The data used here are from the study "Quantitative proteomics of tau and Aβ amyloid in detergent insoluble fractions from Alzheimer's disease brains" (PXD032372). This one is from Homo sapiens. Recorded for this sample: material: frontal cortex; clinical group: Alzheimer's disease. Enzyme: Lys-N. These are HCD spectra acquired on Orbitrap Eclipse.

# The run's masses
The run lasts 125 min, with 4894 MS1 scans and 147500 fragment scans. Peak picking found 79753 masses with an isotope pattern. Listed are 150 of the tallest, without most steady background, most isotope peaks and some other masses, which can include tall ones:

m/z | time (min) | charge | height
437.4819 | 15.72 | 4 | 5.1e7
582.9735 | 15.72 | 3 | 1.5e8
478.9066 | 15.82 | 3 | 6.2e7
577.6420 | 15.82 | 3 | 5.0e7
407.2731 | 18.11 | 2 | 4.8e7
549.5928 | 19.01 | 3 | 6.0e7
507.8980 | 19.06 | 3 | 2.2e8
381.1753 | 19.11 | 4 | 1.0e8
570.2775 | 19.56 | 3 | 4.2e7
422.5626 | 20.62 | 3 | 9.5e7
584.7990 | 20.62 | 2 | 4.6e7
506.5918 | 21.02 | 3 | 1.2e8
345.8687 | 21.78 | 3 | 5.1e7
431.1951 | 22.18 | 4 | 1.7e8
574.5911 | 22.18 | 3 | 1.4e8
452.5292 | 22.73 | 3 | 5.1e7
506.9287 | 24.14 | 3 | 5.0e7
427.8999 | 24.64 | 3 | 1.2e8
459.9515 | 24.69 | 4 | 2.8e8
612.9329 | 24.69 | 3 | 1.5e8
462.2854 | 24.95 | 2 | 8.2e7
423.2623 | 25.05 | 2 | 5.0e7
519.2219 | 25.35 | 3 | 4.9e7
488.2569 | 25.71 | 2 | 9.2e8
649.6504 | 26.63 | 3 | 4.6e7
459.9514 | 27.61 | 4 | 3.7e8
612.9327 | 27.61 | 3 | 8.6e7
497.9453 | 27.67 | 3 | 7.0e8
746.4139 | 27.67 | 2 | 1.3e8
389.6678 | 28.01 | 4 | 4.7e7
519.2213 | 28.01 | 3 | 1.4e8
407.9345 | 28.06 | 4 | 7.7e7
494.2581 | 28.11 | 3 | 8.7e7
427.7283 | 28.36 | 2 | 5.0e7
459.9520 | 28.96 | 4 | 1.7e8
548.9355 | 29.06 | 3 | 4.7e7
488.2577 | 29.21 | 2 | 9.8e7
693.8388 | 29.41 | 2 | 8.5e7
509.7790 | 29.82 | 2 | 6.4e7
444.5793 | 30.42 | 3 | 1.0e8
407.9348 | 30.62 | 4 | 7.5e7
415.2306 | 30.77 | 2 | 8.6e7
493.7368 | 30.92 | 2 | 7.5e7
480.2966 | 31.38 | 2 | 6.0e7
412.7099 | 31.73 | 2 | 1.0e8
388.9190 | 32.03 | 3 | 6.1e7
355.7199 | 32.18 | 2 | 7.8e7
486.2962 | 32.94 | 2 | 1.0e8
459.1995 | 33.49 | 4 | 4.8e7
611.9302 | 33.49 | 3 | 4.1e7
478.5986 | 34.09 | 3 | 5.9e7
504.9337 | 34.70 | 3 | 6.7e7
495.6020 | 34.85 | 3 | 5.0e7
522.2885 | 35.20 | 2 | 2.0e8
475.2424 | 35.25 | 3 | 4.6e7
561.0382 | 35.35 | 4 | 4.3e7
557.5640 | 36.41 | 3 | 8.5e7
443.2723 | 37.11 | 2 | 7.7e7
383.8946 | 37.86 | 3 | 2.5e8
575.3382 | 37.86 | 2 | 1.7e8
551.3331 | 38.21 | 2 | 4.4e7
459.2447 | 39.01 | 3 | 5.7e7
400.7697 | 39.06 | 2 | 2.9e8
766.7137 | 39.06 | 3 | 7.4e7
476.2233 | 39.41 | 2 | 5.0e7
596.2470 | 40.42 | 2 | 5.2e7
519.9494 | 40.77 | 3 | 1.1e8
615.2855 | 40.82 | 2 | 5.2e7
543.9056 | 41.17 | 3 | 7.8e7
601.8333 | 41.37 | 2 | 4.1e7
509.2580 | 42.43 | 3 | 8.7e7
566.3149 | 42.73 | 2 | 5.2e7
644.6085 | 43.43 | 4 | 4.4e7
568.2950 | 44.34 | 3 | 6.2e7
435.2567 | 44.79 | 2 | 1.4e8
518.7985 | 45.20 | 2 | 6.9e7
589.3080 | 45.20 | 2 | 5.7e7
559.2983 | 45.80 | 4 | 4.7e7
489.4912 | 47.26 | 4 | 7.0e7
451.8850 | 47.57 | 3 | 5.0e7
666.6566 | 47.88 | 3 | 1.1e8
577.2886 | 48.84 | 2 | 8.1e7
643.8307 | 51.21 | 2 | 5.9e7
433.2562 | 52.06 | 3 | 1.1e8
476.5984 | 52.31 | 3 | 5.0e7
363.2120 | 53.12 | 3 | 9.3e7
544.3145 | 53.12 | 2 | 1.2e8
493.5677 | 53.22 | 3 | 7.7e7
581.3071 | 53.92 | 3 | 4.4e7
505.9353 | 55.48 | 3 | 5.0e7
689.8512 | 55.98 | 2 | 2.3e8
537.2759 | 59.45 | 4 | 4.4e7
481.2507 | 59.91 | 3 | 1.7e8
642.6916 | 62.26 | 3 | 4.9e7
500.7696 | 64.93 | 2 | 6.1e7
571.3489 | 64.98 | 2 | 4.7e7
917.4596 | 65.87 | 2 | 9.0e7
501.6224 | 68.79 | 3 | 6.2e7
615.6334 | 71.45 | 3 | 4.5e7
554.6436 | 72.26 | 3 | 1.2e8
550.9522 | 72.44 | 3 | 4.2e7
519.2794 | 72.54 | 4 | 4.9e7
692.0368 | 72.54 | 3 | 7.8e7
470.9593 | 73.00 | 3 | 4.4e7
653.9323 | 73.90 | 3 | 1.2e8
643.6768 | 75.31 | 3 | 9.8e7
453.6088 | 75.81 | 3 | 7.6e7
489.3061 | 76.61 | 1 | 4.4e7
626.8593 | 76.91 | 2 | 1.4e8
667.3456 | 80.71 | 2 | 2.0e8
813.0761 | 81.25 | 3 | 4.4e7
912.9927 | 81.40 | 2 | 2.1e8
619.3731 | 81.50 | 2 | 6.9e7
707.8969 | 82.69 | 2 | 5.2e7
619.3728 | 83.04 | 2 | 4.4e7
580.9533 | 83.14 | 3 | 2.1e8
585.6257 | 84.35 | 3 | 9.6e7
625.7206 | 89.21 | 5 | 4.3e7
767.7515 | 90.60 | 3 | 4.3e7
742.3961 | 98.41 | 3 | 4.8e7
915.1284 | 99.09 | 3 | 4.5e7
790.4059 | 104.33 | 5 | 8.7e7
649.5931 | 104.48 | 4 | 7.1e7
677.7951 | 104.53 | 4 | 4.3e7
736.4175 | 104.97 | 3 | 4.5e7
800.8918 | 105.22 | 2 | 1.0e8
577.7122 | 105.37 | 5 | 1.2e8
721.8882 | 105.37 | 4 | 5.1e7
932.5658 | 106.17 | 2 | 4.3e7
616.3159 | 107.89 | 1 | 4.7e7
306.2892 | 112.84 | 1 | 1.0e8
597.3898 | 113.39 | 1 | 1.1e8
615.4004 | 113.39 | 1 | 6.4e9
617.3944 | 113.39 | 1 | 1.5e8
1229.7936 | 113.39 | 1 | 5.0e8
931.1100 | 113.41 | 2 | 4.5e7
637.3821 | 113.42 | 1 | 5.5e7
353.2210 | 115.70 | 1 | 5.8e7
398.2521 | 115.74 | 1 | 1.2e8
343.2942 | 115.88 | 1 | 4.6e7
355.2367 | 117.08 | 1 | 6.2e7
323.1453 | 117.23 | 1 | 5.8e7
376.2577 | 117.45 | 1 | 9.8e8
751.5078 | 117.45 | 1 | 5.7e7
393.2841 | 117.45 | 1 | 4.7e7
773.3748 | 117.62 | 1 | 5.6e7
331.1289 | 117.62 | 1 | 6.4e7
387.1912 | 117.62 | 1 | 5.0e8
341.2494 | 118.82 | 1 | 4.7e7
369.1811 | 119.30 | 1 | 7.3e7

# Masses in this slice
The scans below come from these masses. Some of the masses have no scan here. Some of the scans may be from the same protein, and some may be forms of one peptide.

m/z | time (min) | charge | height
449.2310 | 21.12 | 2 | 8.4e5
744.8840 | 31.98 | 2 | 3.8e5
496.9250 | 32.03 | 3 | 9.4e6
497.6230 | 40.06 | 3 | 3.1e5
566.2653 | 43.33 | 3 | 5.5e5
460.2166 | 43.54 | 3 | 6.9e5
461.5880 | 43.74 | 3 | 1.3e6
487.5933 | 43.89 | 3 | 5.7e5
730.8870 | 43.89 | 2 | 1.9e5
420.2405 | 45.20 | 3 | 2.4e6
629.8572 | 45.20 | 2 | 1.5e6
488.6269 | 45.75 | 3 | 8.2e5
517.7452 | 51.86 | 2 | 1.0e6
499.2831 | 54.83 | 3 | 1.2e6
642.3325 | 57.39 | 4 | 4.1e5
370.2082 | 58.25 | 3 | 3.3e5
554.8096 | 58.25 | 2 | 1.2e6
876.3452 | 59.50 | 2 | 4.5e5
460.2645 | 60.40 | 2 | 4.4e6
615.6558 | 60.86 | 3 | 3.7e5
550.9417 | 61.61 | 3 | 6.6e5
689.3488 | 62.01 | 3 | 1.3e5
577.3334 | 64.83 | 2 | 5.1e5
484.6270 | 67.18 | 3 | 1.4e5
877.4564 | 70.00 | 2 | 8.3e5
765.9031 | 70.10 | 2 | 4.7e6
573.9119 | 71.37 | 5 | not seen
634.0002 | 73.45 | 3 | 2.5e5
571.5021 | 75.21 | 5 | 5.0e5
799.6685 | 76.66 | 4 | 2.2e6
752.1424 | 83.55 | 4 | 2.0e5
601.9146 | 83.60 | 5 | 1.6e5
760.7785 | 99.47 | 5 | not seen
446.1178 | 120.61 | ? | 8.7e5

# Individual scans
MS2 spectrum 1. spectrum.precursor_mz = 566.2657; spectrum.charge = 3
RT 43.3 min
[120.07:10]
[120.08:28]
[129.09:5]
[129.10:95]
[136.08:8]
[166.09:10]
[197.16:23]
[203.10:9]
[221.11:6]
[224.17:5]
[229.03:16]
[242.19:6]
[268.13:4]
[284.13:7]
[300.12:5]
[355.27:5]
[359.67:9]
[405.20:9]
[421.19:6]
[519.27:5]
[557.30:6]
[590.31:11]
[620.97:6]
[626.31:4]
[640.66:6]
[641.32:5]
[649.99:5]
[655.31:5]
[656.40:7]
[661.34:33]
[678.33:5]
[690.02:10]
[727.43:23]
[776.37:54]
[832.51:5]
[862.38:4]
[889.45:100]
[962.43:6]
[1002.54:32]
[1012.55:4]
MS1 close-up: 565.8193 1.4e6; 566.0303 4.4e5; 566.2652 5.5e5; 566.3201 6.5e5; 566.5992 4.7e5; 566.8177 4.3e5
Interpreted peaks: no assignments
Peptide call: no reliable match

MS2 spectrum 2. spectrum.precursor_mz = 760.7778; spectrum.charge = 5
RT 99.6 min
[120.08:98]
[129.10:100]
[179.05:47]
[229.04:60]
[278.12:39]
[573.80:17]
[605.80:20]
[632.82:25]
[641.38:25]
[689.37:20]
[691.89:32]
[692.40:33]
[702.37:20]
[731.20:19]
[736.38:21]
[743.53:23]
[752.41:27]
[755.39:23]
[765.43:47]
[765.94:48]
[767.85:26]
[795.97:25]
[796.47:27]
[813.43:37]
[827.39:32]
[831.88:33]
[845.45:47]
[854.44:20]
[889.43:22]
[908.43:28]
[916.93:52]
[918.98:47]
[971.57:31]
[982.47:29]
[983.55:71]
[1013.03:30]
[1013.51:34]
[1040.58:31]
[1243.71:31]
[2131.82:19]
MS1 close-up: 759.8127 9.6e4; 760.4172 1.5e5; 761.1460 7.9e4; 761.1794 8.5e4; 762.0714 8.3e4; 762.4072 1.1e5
Interpreted peaks:
983.55 y8
641.38 y11++ +GLK
691.89 y12++ +T
765.43 y13++ +F
845.45 y14++ +C[+57.0215]
918.98 y15++ +F
1013.03 y17++ +GM
767.85 b13++
831.88 b14++ +Q
916.93 b16++ +IG
982.47 b17++ +M
908.43 b16-NH3++
120.08 F immonium
Peptide call: KEGSTHNWQHITDQIGMFC[+57.0215]FTGLKPEQVERLI
Confidence: 90%
Protein: Aspartate aminotransferase, mitochondrial (GOT2, P00505)

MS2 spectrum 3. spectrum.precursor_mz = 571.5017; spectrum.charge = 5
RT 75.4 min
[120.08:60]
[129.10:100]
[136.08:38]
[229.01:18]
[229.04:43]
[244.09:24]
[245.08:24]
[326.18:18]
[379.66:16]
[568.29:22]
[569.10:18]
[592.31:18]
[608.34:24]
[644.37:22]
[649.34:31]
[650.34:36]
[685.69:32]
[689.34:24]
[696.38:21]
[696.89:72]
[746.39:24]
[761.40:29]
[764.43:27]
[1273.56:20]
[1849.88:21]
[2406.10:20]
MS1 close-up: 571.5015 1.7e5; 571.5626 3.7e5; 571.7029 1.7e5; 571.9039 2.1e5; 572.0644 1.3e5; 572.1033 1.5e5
Interpreted peaks: no assignments
Peptide call: unknown

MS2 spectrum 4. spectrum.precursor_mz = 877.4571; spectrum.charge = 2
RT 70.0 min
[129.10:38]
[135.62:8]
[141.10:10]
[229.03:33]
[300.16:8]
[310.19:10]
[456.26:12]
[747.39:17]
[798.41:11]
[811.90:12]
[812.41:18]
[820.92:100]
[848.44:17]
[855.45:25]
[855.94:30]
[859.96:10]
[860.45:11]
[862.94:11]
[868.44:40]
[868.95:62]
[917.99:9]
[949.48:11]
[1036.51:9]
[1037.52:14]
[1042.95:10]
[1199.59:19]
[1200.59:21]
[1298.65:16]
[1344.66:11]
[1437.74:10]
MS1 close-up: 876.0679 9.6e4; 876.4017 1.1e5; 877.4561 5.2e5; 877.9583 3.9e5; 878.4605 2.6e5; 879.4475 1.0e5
Interpreted peaks:
848.44 y8
949.48 y9 +T
1036.51 y10 +S
1199.59 y11 +Y
1298.65 y12 +V
300.16 b3 +[+42.0106]-SGL
456.26 b4 +R
747.39 b14++
811.90 b15++ +E
1437.74 y13-NH3
868.44 prec-H2O++
868.95 prec-NH3++
812.41 b15++ isotope
1200.59 y11 isotope
Peptide call: [+42.0106]-SGLRVYSTSVTGSREI
Confidence: 99%
Protein: SH3 domain-binding glutamic acid-rich-like protein 3 (SH3BGRL3, Q9H299)

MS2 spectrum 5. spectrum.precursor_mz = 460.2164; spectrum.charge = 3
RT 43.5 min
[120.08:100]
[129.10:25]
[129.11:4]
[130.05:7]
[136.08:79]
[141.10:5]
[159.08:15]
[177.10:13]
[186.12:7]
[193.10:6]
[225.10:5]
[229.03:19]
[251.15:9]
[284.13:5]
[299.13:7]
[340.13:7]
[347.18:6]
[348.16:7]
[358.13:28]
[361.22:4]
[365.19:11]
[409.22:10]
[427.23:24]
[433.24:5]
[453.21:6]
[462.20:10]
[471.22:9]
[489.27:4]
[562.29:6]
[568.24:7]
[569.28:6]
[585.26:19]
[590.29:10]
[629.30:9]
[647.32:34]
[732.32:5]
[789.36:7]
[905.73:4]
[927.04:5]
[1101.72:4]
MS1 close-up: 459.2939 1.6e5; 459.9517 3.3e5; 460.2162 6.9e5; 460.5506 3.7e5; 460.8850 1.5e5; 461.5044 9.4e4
Interpreted peaks:
358.13 y3 +HSD
471.22 y4 +L
585.26 y5 +N
732.32 y6 +F
789.36 y7 +G
186.12 b2 +KG
427.23 b5 +PSG
590.29 b6 +Y
647.32 b7 +G
340.13 y3-H2O
453.21 y4-H2O
568.24 y5-NH3
284.13 y5-H2O++
409.22 b5-H2O
629.30 b7-H2O
225.10 int. HS
251.15 int. LH
299.13 int. GPSG
365.19 int. NLH
462.20 int. PSGYG
120.08 F immonium
136.08 Y immonium
Peptide call: KGPSGYGFNLHSD
Confidence: 99%
Protein: Na(+)/H(+) exchange regulatory cofactor NHE-RF1 (NHERF1, O14745)

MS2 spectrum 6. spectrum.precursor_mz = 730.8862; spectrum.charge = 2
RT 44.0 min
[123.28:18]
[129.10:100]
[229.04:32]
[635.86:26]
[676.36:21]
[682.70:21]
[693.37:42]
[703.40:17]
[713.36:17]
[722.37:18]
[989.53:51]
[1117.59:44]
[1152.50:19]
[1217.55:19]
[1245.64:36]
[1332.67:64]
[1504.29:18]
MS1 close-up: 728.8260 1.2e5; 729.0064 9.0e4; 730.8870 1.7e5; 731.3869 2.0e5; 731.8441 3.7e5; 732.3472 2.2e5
Interpreted peaks:
989.53 y9
1117.59 y10 +Q
1245.64 y11 +Q
1332.67 y12 +S
635.86 b11++
693.37 b12++ +D
722.37 prec-NH3++
Peptide call: KSQQSEVTRILDG
Confidence: 99%
Protein: SH3 domain-binding glutamic acid-rich-like protein 3 (SH3BGRL3, Q9H299)

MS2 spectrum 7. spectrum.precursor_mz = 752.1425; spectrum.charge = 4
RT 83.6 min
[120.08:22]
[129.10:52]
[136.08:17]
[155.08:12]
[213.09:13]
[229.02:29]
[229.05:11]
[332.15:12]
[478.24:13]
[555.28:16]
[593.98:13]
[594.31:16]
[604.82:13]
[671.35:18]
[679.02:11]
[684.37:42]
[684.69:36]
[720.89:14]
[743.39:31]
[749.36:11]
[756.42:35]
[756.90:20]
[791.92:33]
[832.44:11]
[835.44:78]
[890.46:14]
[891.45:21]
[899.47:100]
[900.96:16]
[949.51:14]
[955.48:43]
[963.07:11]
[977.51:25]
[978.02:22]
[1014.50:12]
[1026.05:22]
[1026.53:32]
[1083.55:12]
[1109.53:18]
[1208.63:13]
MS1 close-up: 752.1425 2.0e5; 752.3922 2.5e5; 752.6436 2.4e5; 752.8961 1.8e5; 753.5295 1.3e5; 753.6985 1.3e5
Interpreted peaks:
671.35 y11++
720.89 y12++ +V
756.42 y13++ +A
791.92 y14++ +A
835.44 y15++ +S
899.47 y16++ +Q
977.51 y18++ +GV
1026.05 y19++ +P
684.37 y19+++
1083.55 y20++ +D
743.39 b6
955.48 b8 +PD
478.24 b8++
1109.53 b10 +PG
555.28 b10++
1208.63 b11 +V
604.82 b11++
213.09 y2-NH3
890.46 y16-H2O++
155.08 int. PG
Peptide call: KEKLEDPDPGVQSAAVNVIC[+57.0215]ELARRNP
Confidence: 90%
Protein: AP-3 complex subunit delta-1 (AP3D1, O14617)

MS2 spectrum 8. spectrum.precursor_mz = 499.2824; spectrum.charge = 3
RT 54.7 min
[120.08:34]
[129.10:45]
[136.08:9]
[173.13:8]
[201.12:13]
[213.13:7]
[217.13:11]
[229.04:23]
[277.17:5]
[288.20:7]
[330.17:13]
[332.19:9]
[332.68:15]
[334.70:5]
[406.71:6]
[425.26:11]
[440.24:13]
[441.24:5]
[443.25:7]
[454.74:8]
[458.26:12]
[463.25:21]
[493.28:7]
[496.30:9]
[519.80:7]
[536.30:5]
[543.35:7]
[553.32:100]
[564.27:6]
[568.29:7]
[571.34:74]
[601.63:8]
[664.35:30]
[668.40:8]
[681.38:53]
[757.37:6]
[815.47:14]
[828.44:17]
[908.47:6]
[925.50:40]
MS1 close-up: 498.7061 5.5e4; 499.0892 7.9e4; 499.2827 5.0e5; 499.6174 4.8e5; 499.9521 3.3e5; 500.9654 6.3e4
Interpreted peaks:
288.20 y2 +RL
425.26 y3 +H
213.13 y3++
496.30 y4 +A
553.32 y5 +G
277.17 y5++
681.38 y6 +Q
828.44 y7 +F
925.50 y8 +P
463.25 y8++
519.80 y9++ +L
458.26 b4
571.34 b5 +L
668.40 b6 +P
334.70 b6++
815.47 b7 +F
536.30 b10++ +QGA
664.35 y6-NH3
332.68 y6-NH3++
908.47 y8-NH3
454.74 y8-NH3++
441.24 b4-NH3
543.35 a5
493.28 prec-H2O+++
173.13 int. SL-CO
201.12 int. SL
330.17 int. SLE
443.25 int. SLEL
120.08 F immonium
Peptide call: KSLELPFQGAHRL
Confidence: 99%
Protein: Myelin-associated glycoprotein (MAG, P20916)

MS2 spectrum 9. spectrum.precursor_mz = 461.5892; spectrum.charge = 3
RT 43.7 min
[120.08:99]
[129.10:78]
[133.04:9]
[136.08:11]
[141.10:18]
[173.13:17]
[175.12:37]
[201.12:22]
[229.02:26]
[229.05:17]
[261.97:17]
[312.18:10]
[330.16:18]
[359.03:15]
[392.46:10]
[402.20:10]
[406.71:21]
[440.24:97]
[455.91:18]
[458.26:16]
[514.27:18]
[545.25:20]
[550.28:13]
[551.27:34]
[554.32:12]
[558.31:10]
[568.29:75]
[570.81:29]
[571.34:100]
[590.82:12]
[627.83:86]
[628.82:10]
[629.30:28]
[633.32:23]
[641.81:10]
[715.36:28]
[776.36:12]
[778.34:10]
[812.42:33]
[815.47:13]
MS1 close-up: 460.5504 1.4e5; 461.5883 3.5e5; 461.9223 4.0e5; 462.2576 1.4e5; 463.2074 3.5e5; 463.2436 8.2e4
Compared with scan 8, this peptide measures about 113.08 Da lighter. Shared peaks include that scan's b4, b5 and b7. Moved by the same mass: scan 8's y2 to 175.12 (y1 here), y3 to 312.18 (y2 here), y5 to 440.24 (y4 here), y6 to 568.29 (y5 here), y7 to 715.36 (y6 here).
Interpreted peaks:
175.12 y1 +R
312.18 y2 +H
440.24 y4 +GA
568.29 y5 +Q
715.36 y6 +F
812.42 y7 +P
406.71 y7++
627.83 y11++
458.26 b4
571.34 b5 +L
815.47 b7 +PF
551.27 y5-NH3
554.32 b5-NH3
455.91 prec-NH3+++
173.13 int. SL-CO
201.12 int. SL
330.16 int. SLE
120.08 F immonium
Peptide call: KSLELPFQGAHR
Confidence: 99%
Protein: Myelin-associated glycoprotein (MAG, P20916)

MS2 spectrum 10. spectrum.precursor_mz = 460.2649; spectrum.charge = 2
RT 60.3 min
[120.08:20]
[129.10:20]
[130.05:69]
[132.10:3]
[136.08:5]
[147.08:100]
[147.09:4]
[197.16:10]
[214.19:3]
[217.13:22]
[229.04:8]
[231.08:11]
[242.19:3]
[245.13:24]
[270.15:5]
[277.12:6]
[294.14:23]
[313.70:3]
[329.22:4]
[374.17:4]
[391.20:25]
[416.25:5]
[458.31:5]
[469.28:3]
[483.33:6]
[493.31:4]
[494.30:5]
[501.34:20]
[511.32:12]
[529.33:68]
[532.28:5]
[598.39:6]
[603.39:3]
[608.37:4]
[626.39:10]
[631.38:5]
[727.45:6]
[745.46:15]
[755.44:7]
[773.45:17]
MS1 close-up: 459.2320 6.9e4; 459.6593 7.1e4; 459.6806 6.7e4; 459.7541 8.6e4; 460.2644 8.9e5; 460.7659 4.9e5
Interpreted peaks:
147.08 y1 +Q
294.14 y2 +F
391.20 y3 +P
242.19 b2 +KL
329.22 b3 +S
416.25 b4 +S
529.33 b5 +L
626.39 b6 +P
313.70 b6++
773.45 b7 +F
130.05 y1-NH3
277.12 y2-NH3
374.17 y3-NH3
511.32 b5-H2O
608.37 b6-H2O
755.44 b7-H2O
214.19 a2
501.34 a5
598.39 a6
745.46 a7
217.13 int. PF-CO
245.13 int. PF
120.08 F immonium
Peptide call: KLSSLPFQ
Confidence: 99%
Protein: Nuclear transport factor 2 (NUTF2, P61970)

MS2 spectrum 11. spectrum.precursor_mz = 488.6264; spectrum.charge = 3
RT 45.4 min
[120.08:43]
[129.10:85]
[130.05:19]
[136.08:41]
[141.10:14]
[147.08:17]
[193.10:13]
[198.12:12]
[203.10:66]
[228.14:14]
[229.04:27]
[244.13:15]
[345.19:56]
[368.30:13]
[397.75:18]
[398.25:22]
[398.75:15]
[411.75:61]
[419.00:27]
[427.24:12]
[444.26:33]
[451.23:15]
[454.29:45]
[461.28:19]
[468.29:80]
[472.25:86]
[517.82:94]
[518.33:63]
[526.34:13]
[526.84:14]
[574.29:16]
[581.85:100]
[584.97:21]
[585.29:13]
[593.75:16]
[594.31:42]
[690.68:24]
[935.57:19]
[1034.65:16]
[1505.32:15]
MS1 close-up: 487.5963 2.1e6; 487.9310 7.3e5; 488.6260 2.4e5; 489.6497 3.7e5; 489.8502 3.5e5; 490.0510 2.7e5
Interpreted peaks:
203.10 y2 +SP
411.75 b7++
935.57 b8 +I
468.29 b8++
1034.65 b9 +V
517.82 b9++
581.85 b10++ +Q
228.14 b4-H2O++
345.19 int. TSR
Peptide call: KTSRVHLIVQVSP
Confidence: 90%
Protein: Neurotrimin (NTM, Q9P121)

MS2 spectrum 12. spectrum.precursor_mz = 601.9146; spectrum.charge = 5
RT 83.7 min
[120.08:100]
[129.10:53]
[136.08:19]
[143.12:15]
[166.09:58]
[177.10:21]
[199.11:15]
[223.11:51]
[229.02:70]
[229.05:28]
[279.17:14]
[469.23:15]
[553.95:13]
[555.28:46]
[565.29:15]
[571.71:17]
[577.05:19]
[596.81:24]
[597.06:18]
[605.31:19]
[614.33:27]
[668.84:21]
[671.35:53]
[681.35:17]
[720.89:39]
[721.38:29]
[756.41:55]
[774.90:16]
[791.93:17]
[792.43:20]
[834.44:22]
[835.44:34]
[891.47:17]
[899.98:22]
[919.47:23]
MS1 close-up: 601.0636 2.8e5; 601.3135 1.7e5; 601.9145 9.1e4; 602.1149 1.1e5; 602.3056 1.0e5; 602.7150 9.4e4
The same neutral mass as scan 7, in a different charge state and at about the same time. Shared peaks include scan 7's b10++, y11++, y12++, y13++, y14++ and y15++.
Interpreted peaks:
614.33 y10++
671.35 y11++ +N
720.89 y12++ +V
756.41 y13++ +A
791.93 y14++ +A
835.44 y15++ +S
555.28 b10++
668.84 b12++ +VQ
469.23 b8-H2O++
792.43 y14++ isotope
Peptide call: KEKLEDPDPGVQSAAVNVIC[+57.0215]ELARRNP
Confidence: 90%
Protein: AP-3 complex subunit delta-1 (AP3D1, O14617)

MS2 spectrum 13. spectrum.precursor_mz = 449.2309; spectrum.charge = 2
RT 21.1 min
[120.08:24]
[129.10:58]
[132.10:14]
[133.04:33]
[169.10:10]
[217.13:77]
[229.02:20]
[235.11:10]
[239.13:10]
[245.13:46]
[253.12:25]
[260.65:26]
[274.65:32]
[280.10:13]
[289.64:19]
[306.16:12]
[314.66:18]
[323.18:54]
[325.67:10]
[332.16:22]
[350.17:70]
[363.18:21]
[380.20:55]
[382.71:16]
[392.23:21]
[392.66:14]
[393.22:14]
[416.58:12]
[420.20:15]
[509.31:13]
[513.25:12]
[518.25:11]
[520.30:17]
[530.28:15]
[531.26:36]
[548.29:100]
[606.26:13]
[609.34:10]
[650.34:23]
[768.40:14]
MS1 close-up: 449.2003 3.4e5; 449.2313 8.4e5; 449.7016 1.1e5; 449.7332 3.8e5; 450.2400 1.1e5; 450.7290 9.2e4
Interpreted peaks:
253.12 y2 +FS
350.17 y3 +P
380.20 b3 +KNH
239.13 b4++ +P
548.29 b5 +A
274.65 b5++
323.18 b6++ +P
332.16 y3-H2O
363.18 b3-NH3
530.28 b5-H2O
531.26 b5-NH3
314.66 b6-NH3++
520.30 a5
169.10 int. PA
217.13 int. PF-CO
245.13 int. PF
306.16 int. HPA
420.20 int. NHPA
120.08 F immonium
Peptide call: KNHPAPFS
Confidence: 99%
Protein: Heat shock 70 kDa protein 4L (HSPA4L, O95757)

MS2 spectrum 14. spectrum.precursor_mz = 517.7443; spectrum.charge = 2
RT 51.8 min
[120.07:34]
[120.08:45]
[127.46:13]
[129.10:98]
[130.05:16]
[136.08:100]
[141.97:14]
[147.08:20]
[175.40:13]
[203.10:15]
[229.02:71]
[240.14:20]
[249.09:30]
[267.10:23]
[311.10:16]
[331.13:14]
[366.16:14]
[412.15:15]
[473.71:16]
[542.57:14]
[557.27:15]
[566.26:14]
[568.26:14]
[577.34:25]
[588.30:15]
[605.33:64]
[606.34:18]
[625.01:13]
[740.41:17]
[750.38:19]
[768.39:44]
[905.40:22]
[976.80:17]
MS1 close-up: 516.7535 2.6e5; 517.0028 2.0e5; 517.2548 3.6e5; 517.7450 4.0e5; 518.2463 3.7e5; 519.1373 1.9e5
Interpreted peaks:
120.07 y1 +T
267.10 y2 +M[+15.9949]
605.33 b5
768.39 b6 +Y
203.10 y2-CH4SO
249.09 y2-H2O
366.16 y3-CH4SO
412.15 y3-H2O
240.14 b2-H2O
588.30 b5-NH3
750.38 b6-H2O
577.34 a5
311.10 int. YM[+15.9949]
120.08 F immonium
136.08 Y immonium
Peptide call: KEFSIYM[+15.9949]T
Confidence: 90%
Protein: Aspartate aminotransferase, mitochondrial (GOT2, P00505)

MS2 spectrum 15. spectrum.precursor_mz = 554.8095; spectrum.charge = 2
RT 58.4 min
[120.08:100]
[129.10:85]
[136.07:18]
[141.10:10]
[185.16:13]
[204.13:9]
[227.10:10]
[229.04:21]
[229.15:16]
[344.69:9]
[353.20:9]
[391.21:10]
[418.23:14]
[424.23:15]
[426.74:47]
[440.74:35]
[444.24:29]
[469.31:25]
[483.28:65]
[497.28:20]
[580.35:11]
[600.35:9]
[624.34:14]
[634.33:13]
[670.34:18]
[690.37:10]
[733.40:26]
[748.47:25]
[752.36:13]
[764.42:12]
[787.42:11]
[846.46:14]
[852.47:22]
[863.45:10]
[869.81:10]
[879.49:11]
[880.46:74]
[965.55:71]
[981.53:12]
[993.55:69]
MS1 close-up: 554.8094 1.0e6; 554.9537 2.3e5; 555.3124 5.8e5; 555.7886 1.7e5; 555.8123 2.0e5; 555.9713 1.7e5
Interpreted peaks:
229.15 y2 +LP
634.33 b5
733.40 b6 +V
880.46 b7 +F
440.74 b7++
993.55 b8 +L
497.28 b8++
852.47 a7
965.55 a8
391.21 int. FSR
120.08 F immonium
Peptide call: KFSRDVFLP
Confidence: 85%
Close rivals: another sequence or form [15%]
Protein: Aspartate aminotransferase, mitochondrial (GOT2, P00505)

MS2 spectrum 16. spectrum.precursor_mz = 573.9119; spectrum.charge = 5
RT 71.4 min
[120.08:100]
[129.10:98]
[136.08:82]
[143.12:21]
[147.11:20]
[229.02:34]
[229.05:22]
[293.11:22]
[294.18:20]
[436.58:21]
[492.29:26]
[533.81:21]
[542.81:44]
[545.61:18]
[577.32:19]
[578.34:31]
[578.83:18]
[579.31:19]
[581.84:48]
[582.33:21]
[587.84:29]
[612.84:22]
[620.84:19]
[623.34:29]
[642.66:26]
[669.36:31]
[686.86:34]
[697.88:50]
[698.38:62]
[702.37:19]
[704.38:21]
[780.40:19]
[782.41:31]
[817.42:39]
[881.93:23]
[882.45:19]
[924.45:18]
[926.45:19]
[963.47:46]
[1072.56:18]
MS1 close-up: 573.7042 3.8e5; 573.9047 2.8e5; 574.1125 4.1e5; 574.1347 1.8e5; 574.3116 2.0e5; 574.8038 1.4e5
Interpreted peaks:
147.11 y1 +K
669.36 y5
587.84 y10++
697.88 y12++ +GY
492.29 b10++
542.81 b11++ +T
686.86 b14++ +SSN
129.10 y1-H2O
578.83 y10-H2O++
533.81 b11-H2O++
577.32 b12-H2O++
620.84 b13-H2O++
136.08 Y immonium
698.38 y12++ isotope
Peptide call: KDGRISVAGVTSSNVGYLAHAIH[+57.0215]QVTK
Confidence: 30%
Close rivals: another sequence or form [70%]
Protein: Aspartate aminotransferase, mitochondrial (GOT2, P00505), if the peptide is right

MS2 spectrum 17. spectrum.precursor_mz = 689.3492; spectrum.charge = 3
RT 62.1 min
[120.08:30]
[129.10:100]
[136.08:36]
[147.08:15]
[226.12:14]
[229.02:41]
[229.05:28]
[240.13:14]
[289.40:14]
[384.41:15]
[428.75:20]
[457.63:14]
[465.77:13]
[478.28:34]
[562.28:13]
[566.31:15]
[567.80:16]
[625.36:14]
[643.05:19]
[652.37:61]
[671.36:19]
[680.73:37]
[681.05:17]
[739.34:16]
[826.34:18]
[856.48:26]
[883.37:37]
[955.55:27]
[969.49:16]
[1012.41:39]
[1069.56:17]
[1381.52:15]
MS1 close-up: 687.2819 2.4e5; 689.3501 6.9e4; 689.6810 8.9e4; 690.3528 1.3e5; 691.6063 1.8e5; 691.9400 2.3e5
Interpreted peaks:
826.34 y7
883.37 y8 +G
1012.41 y9 +E
969.49 y17++
856.48 b7
428.75 b7++
955.55 b8 +V
478.28 b8++
120.08 F immonium
Peptide call: KTIRDLEVVEGSAARFDC[+57.0215]
Confidence: 90%
Protein: Myosin light chain kinase, smooth muscle (MYLK, Q15746)

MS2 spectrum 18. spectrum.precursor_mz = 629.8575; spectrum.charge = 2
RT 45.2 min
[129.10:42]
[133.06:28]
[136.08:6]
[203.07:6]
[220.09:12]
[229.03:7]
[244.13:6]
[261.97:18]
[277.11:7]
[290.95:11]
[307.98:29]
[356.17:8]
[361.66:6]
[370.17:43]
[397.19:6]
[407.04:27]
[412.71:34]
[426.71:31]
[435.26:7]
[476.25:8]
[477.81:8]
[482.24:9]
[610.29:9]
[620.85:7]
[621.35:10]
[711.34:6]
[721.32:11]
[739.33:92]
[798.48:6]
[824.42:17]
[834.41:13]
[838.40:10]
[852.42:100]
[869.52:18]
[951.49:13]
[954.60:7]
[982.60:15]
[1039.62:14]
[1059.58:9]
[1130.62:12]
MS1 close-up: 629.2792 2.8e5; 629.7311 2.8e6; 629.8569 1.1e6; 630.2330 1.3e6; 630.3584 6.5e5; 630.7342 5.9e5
Interpreted peaks:
133.06 y1 +N
220.09 y2 +S
277.11 y3 +G
1059.58 y10
1130.62 y11 +A
798.48 b7
869.52 b8 +A
435.26 b8++
982.60 b9 +L
1039.62 b10 +G
203.07 y2-NH3
954.60 a9
620.85 prec-H2O++
621.35 prec-NH3++
Peptide call: KASLRELALGSN
Confidence: 99%
Protein: Ribonuclease inhibitor (RNH1, P13489)

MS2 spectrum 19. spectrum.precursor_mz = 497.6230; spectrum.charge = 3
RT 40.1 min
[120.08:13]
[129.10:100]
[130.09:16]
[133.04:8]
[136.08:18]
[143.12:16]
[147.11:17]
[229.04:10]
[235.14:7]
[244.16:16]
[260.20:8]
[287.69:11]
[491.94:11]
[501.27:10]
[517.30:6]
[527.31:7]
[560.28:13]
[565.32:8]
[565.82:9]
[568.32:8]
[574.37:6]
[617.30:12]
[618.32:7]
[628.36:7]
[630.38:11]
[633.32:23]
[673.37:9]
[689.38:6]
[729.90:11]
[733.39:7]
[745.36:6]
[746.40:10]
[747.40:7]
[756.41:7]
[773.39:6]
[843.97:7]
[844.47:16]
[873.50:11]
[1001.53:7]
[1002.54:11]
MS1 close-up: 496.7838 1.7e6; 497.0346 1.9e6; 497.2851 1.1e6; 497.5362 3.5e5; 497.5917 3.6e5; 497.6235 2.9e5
Interpreted peaks:
147.11 y1 +K
260.20 y2 +L
517.30 y4 +QE
630.38 y5 +L
873.50 y7 +DK
568.32 y9++ +YV
733.39 b6
129.10 y1-H2O
130.09 y1-NH3
673.37 y11-NH3++
120.08 b2-H2O++
491.94 prec-NH3+++
136.08 Y immonium
Peptide call: KQVYVDKLQELK
Confidence: 99%
Protein: Heat shock 70 kDa protein 4L (HSPA4L, O95757)

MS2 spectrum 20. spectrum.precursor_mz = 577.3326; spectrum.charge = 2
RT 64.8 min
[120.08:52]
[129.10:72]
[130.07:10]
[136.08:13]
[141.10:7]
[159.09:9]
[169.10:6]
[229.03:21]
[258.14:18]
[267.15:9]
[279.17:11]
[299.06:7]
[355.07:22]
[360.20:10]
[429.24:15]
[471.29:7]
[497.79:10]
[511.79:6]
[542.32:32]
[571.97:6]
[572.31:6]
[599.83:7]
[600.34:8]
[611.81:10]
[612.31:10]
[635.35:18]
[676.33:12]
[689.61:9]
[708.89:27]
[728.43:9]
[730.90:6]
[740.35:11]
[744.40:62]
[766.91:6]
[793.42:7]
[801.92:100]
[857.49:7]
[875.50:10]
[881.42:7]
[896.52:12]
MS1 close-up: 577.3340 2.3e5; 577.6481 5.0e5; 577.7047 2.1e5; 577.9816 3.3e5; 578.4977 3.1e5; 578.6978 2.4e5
Interpreted peaks:
279.17 y2 +FL
896.52 y7
258.14 b2 +KE
600.34 b5 +QIT
728.43 b6 +K
875.50 b7 +F
511.79 b8++ +F
857.49 b7-H2O
429.24 b7-H2O++
471.29 int. QITK
120.08 F immonium
Peptide call: KEQITKFFL
Confidence: 99%
Protein: Heat shock 70 kDa protein 4L (HSPA4L, O95757)

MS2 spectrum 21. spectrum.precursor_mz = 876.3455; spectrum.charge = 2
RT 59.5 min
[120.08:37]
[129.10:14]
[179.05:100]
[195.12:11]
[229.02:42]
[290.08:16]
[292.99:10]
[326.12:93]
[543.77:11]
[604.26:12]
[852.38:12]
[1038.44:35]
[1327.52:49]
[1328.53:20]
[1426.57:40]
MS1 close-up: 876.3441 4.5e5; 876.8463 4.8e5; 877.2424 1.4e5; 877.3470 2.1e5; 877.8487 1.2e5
Interpreted peaks:
179.05 y1 +C[+57.0215]
326.12 y2 +F
1038.44 b10
1327.52 b12 +C[+57.0215]E
1426.57 b13 +V
290.08 int. EC[+57.0215]
120.08 F immonium
Peptide call: KTSFEDGSGEC[+57.0215]EVFC[+57.0215]
Confidence: 90%
Protein: Heat shock 70 kDa protein 4L (HSPA4L, O95757)

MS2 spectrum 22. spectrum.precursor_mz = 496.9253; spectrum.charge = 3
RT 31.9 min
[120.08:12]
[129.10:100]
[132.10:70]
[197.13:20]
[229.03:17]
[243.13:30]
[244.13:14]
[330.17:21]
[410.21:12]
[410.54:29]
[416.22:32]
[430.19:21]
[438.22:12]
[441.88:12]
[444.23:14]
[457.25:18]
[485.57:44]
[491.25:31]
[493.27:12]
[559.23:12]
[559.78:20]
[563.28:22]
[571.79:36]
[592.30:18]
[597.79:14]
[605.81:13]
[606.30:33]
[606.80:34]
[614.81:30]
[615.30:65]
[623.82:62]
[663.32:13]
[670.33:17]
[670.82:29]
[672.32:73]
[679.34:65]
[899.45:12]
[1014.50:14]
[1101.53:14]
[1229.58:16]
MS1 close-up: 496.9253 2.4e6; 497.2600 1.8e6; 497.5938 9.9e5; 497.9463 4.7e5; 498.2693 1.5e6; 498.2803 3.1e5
Interpreted peaks:
132.10 y1 +L
244.13 b2 +KD
430.19 b4 +AD
559.23 b5 +E
571.79 b10++
615.30 b11++ +S
679.34 b12++ +Q
243.13 y2-NH3
330.17 y3-NH3
457.25 y8-NH3++
614.81 y11-NH3++
672.32 y12-NH3++
563.28 b10-NH3++
606.30 b11-H2O++
606.80 b11-NH3++
670.33 b12-H2O++
670.82 b12-NH3++
491.25 prec-NH3+++
Peptide call: KDADEAKRVESQL
Confidence: 99%
Protein: Aspartate aminotransferase, mitochondrial (GOT2, P00505)

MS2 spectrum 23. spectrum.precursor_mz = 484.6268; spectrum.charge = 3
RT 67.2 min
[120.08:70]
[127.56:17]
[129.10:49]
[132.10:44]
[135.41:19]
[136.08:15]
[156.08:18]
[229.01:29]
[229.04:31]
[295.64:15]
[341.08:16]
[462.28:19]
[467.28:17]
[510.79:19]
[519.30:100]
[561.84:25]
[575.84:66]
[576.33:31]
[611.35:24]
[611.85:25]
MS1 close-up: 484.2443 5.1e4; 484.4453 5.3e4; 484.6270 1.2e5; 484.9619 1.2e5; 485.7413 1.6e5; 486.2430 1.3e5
Interpreted peaks:
132.10 y1 +L
462.28 b9++
519.30 b10++ +N
575.84 b11++ +L
611.35 b12++ +A
510.79 b10-NH3++
611.85 b12++ isotope
Peptide call: KGSALRNPVNLAVL
Confidence: 90%
Protein: Glutamate receptor 1 (GRIA1, P42261)

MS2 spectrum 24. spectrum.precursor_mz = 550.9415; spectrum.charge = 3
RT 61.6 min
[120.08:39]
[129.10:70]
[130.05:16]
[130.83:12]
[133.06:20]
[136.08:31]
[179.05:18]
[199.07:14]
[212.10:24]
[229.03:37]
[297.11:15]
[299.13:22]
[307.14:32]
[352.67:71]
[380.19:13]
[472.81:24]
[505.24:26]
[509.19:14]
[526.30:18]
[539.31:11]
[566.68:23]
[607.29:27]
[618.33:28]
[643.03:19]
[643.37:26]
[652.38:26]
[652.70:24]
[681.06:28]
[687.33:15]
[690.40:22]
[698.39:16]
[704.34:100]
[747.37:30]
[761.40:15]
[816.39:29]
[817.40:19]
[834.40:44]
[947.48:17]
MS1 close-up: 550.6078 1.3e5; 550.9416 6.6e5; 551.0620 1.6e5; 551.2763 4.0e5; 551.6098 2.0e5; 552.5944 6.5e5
Interpreted peaks:
179.05 y1 +C[+57.0215]
307.14 y2 +K
607.29 y5 +NSV
704.34 y6 +P
352.67 y6++
505.24 b4
618.33 b5 +I
747.37 b6 +E
834.40 b7 +S
947.48 b8 +L
816.39 b7-H2O
212.10 int. PN
299.13 int. PNS
526.30 int. PNSVK
120.08 F immonium
Peptide call: KNDFIESLPNSVKC[+57.0215]
Confidence: 99%
Protein: Nucleosome assembly protein 1-like 5 (NAP1L5, Q96NT1)

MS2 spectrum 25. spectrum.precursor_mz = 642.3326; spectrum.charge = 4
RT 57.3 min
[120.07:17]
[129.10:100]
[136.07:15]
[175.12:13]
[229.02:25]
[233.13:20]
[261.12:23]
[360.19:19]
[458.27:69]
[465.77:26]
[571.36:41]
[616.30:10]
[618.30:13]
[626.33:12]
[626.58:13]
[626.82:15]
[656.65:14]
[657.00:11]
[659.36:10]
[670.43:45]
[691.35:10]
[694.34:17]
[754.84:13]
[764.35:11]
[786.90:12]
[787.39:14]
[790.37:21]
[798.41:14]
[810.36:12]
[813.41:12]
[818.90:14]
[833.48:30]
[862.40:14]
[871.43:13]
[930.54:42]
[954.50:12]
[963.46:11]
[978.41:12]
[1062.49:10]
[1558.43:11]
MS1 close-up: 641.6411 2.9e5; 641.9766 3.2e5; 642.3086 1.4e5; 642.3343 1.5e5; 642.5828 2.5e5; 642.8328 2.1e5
Interpreted peaks:
175.12 y1 +R
458.27 y4 +PSV
571.36 y5 +L
670.43 y6 +V
833.48 y7 +Y
930.54 y8 +P
465.77 y8++
954.50 y17++
813.41 y22+++
659.36 b6
754.84 b14++
818.90 b15++ +K
810.36 b15-NH3++
626.33 prec-CH4SO++++
233.13 int. PY-CO
261.12 int. PY
136.07 Y immonium
626.58 prec-CH4SO++++ isotope
626.82 prec-CH4SO++++ 2nd isotope
Peptide call: KM[+15.9949]NLGVGAYRDDN[+0.9840]GKPYVLPSVR
Confidence: 75%
Close rivals: another sequence or form [25%]
Protein: Aspartate aminotransferase, mitochondrial (GOT2, P00505), if the peptide is right

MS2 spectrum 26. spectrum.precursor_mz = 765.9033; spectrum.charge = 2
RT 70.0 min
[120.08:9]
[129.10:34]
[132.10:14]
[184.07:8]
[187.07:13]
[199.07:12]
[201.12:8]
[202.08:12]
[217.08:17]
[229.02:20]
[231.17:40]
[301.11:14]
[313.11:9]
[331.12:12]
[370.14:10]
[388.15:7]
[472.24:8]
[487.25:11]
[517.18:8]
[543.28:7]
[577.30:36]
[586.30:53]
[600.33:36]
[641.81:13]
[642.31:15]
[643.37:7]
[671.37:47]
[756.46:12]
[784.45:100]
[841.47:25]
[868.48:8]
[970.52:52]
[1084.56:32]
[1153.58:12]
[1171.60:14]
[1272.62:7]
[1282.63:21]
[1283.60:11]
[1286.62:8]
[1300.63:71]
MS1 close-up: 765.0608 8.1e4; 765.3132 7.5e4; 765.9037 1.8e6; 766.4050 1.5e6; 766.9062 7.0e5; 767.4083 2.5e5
Interpreted peaks:
132.10 y1 +L
231.17 y2 +V
487.25 b5
600.33 b6 +L
671.37 b7 +A
784.45 b8 +L
841.47 b9 +G
970.52 b10 +E
1084.56 b11 +N
1171.60 b12 +S
586.30 b12++
1300.63 b13 +E
543.28 y5-H2O
1153.58 b12-H2O
577.30 b12-H2O++
1282.63 b13-H2O
1283.60 b13-NH3
641.81 b13-H2O++
642.31 b13-NH3++
643.37 a7
756.46 a8
184.07 int. NS-H2O
187.07 int. GE
199.07 int. SE-H2O
202.08 int. NS
217.08 int. SE
301.11 int. GEN
313.11 int. ENS-H2O
331.12 int. ENS
388.15 int. GENS
Peptide call: KASAELALGENSEVL
Confidence: 99%
Protein: Aspartate aminotransferase, mitochondrial (GOT2, P00505)

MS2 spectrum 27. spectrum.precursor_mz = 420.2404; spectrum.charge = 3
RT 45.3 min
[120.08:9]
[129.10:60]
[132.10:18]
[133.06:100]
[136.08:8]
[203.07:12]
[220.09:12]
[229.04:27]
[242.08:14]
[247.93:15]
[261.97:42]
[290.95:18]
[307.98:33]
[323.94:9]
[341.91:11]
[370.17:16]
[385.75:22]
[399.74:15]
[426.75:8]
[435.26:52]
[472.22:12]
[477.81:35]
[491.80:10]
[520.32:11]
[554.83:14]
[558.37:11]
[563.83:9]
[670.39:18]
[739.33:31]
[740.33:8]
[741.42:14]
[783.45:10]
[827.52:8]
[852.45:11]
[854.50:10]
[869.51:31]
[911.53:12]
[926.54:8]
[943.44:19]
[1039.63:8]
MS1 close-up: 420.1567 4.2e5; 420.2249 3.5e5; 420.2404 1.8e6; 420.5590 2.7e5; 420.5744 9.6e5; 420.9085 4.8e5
Same neutral mass as scan 18, at another charge and at about the same time. Recurring here: that scan's b8, b8++, b10, y1 and y2.
Interpreted peaks:
133.06 y1 +N
220.09 y2 +S
399.74 b7++
869.51 b8 +A
435.26 b8++
491.80 b9++ +L
1039.63 b10 +G
520.32 b10++
563.83 b11++ +S
203.07 y2-NH3
426.75 b8-NH3++
554.83 b11-H2O++
Peptide call: KASLRELALGSN
Confidence: 90%
Protein: Ribonuclease inhibitor (RNH1, P13489)

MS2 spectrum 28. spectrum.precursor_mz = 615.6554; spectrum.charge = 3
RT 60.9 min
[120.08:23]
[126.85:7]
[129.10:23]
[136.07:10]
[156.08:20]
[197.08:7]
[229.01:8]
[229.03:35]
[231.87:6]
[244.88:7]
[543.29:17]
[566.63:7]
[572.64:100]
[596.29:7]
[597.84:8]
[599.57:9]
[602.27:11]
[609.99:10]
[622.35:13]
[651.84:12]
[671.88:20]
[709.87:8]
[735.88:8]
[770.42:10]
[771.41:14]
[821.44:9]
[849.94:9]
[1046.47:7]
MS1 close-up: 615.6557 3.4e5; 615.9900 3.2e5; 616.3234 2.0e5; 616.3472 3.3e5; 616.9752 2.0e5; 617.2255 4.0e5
Interpreted peaks:
543.29 y5
770.42 y7 +LN
622.35 y11++
671.88 y12++ +V
572.64 y15+++ +GC[+57.0215]R
602.27 b5
651.84 b11++
735.88 b13++ +PA
771.41 b14++ +A
821.44 y14-NH3++
849.94 y15-NH3++
609.99 prec-NH3+++
120.08 F immonium
Peptide call: [+42.0106]-SGC[+57.0215]RVFIGRLNPAARE
Confidence: 90%
Protein: Serine/arginine-rich splicing factor 5 (SRSF5, Q13243)

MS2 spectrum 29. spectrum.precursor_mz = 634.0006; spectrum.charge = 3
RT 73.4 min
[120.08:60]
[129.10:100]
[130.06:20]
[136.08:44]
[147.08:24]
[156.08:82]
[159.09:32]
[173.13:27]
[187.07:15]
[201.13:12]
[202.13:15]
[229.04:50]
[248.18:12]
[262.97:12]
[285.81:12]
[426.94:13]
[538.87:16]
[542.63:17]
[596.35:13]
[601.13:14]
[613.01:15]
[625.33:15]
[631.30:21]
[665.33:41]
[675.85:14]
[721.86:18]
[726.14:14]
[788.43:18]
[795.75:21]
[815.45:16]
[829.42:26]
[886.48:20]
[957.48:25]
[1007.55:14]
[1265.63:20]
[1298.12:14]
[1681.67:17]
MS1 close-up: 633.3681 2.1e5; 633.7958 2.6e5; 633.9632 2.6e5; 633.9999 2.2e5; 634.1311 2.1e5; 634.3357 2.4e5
Compared with scan 8, this peptide measures about 404.15 Da heavier. The peaks in common include scan 8's b7. Shifted by that mass, divided by the ion's charge: scan 8's y3 to 829.42 (y6 here), y5 to 957.48 (y8 here), y8++ to 665.33 (y11++ here), y9++ to 721.86 (y12++ here).
Interpreted peaks:
829.42 y6
957.48 y8 +GA
665.33 y11++ +PFQ
721.86 y12++ +L
815.45 b7
120.08 F immonium
159.09 W immonium
Peptide call: KSLELPFQGAHRLM[+15.9949]WA
Confidence: 90%
Protein: Myelin-associated glycoprotein (MAG, P20916)

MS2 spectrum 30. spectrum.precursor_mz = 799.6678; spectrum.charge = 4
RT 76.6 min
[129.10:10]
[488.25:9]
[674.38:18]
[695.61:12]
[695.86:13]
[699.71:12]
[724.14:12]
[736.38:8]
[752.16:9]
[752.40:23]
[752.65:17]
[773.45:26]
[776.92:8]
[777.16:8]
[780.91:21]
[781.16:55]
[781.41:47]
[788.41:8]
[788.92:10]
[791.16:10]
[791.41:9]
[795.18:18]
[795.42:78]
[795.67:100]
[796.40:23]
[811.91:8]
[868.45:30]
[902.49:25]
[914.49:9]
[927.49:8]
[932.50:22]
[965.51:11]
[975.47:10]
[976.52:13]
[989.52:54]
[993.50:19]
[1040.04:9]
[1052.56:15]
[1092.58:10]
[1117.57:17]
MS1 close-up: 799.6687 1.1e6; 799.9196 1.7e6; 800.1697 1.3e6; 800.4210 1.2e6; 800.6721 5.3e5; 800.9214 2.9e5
Interpreted peaks:
674.38 y6
773.45 y7 +V
902.49 y8 +E
989.52 y9 +S
1117.57 y10 +Q
1052.56 y19++
993.50 b9
1092.58 b10 +V
811.91 b15++
868.45 b16++ +I
932.50 b17++ +K
1040.04 b19++ +SQ
736.38 b20+++ +Q
975.47 b9-H2O
488.25 b9-H2O++
965.51 a9
795.42 prec-NH3++++
795.67 prec-NH3++++ isotope
Peptide call: [+42.0106]-SGLRVYSTSVTGSREIKSQQSEVTRILDG
Confidence: 90%
Protein: SH3 domain-binding glutamic acid-rich-like protein 3 (SH3BGRL3, Q9H299)

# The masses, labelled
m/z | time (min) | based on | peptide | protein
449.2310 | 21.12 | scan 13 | KNHPAPFS | HSPA4L
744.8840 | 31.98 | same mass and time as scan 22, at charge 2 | KDADEAKRVESQL | GOT2
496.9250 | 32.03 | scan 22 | KDADEAKRVESQL | GOT2
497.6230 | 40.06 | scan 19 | KQVYVDKLQELK | HSPA4L
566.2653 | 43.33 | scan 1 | not assigned | -
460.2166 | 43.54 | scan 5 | KGPSGYGFNLHSD | NHERF1
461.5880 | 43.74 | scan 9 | KSLELPFQGAHR | MAG
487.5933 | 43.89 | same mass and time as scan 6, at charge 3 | KSQQSEVTRILDG | SH3BGRL3
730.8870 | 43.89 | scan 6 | KSQQSEVTRILDG | SH3BGRL3
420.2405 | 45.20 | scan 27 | KASLRELALGSN | RNH1
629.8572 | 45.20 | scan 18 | KASLRELALGSN | RNH1
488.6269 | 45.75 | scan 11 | KTSRVHLIVQVSP | NTM
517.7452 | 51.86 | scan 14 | KEFSIYM[+15.9949]T | GOT2
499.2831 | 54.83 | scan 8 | KSLELPFQGAHRL | MAG
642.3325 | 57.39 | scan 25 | KM[+15.9949]NLGVGAYRDDN[+0.9840]GKPYVLPSVR (uncertain) | GOT2, if the peptide is right
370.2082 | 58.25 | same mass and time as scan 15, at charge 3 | KFSRDVFLP | GOT2
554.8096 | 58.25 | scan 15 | KFSRDVFLP | GOT2
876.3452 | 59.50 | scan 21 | KTSFEDGSGEC[+57.0215]EVFC[+57.0215] | HSPA4L
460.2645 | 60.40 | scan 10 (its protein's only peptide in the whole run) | KLSSLPFQ | NUTF2 (rests on one peptide)
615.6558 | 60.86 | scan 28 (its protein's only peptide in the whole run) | [+42.0106]-SGC[+57.0215]RVFIGRLNPAARE | SRSF5 (rests on one peptide)
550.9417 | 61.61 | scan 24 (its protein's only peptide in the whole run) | KNDFIESLPNSVKC[+57.0215] | NAP1L5 (rests on one peptide)
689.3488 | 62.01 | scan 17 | KTIRDLEVVEGSAARFDC[+57.0215] | MYLK
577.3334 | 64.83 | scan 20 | KEQITKFFL | HSPA4L
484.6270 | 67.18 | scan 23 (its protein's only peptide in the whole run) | KGSALRNPVNLAVL | GRIA1 (rests on one peptide)
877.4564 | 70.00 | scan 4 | [+42.0106]-SGLRVYSTSVTGSREI | SH3BGRL3
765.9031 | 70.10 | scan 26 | KASAELALGENSEVL | GOT2
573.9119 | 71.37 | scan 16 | KDGRISVAGVTSSNVGYLAHAIH[+57.0215]QVTK (only a guess) | GOT2, if the peptide is right
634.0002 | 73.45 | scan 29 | KSLELPFQGAHRLM[+15.9949]WA | MAG
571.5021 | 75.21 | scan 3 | not assigned | -
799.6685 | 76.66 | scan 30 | [+42.0106]-SGLRVYSTSVTGSREIKSQQSEVTRILDG | SH3BGRL3
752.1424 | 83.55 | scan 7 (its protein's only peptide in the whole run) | KEKLEDPDPGVQSAAVNVIC[+57.0215]ELARRNP | AP3D1 (rests on one peptide)
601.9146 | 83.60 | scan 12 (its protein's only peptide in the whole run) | KEKLEDPDPGVQSAAVNVIC[+57.0215]ELARRNP | AP3D1 (rests on one peptide)
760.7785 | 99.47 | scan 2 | KEGSTHNWQHITDQIGMFC[+57.0215]FTGLKPEQVERLI | GOT2
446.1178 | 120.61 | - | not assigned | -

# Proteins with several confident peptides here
- Scans 2, 14, 15, 22 and 26: 5 peptides of Aspartate aminotransferase, mitochondrial (GOT2, P00505). These scans cover residues 107-121, 150-158, 296-308 and 364-403 of its 430 residues. Scans 16 and 25 may belong here too.
- Scans 4, 6 and 30: 3 peptides of SH3 domain-binding glutamic acid-rich-like protein 3 (SH3BGRL3, Q9H299). These scans cover residues 2-30 of its 93 residues.
- Scans 8, 9 and 29: 3 peptides of Myelin-associated glycoprotein (MAG, P20916). These scans cover residues 497-512 of its 626 residues.
- Scans 13, 19, 20 and 21: 4 peptides of Heat shock 70 kDa protein 4L (HSPA4L, O95757). These scans cover residues 351-359, 407-429 and 671-682 of its 839 residues.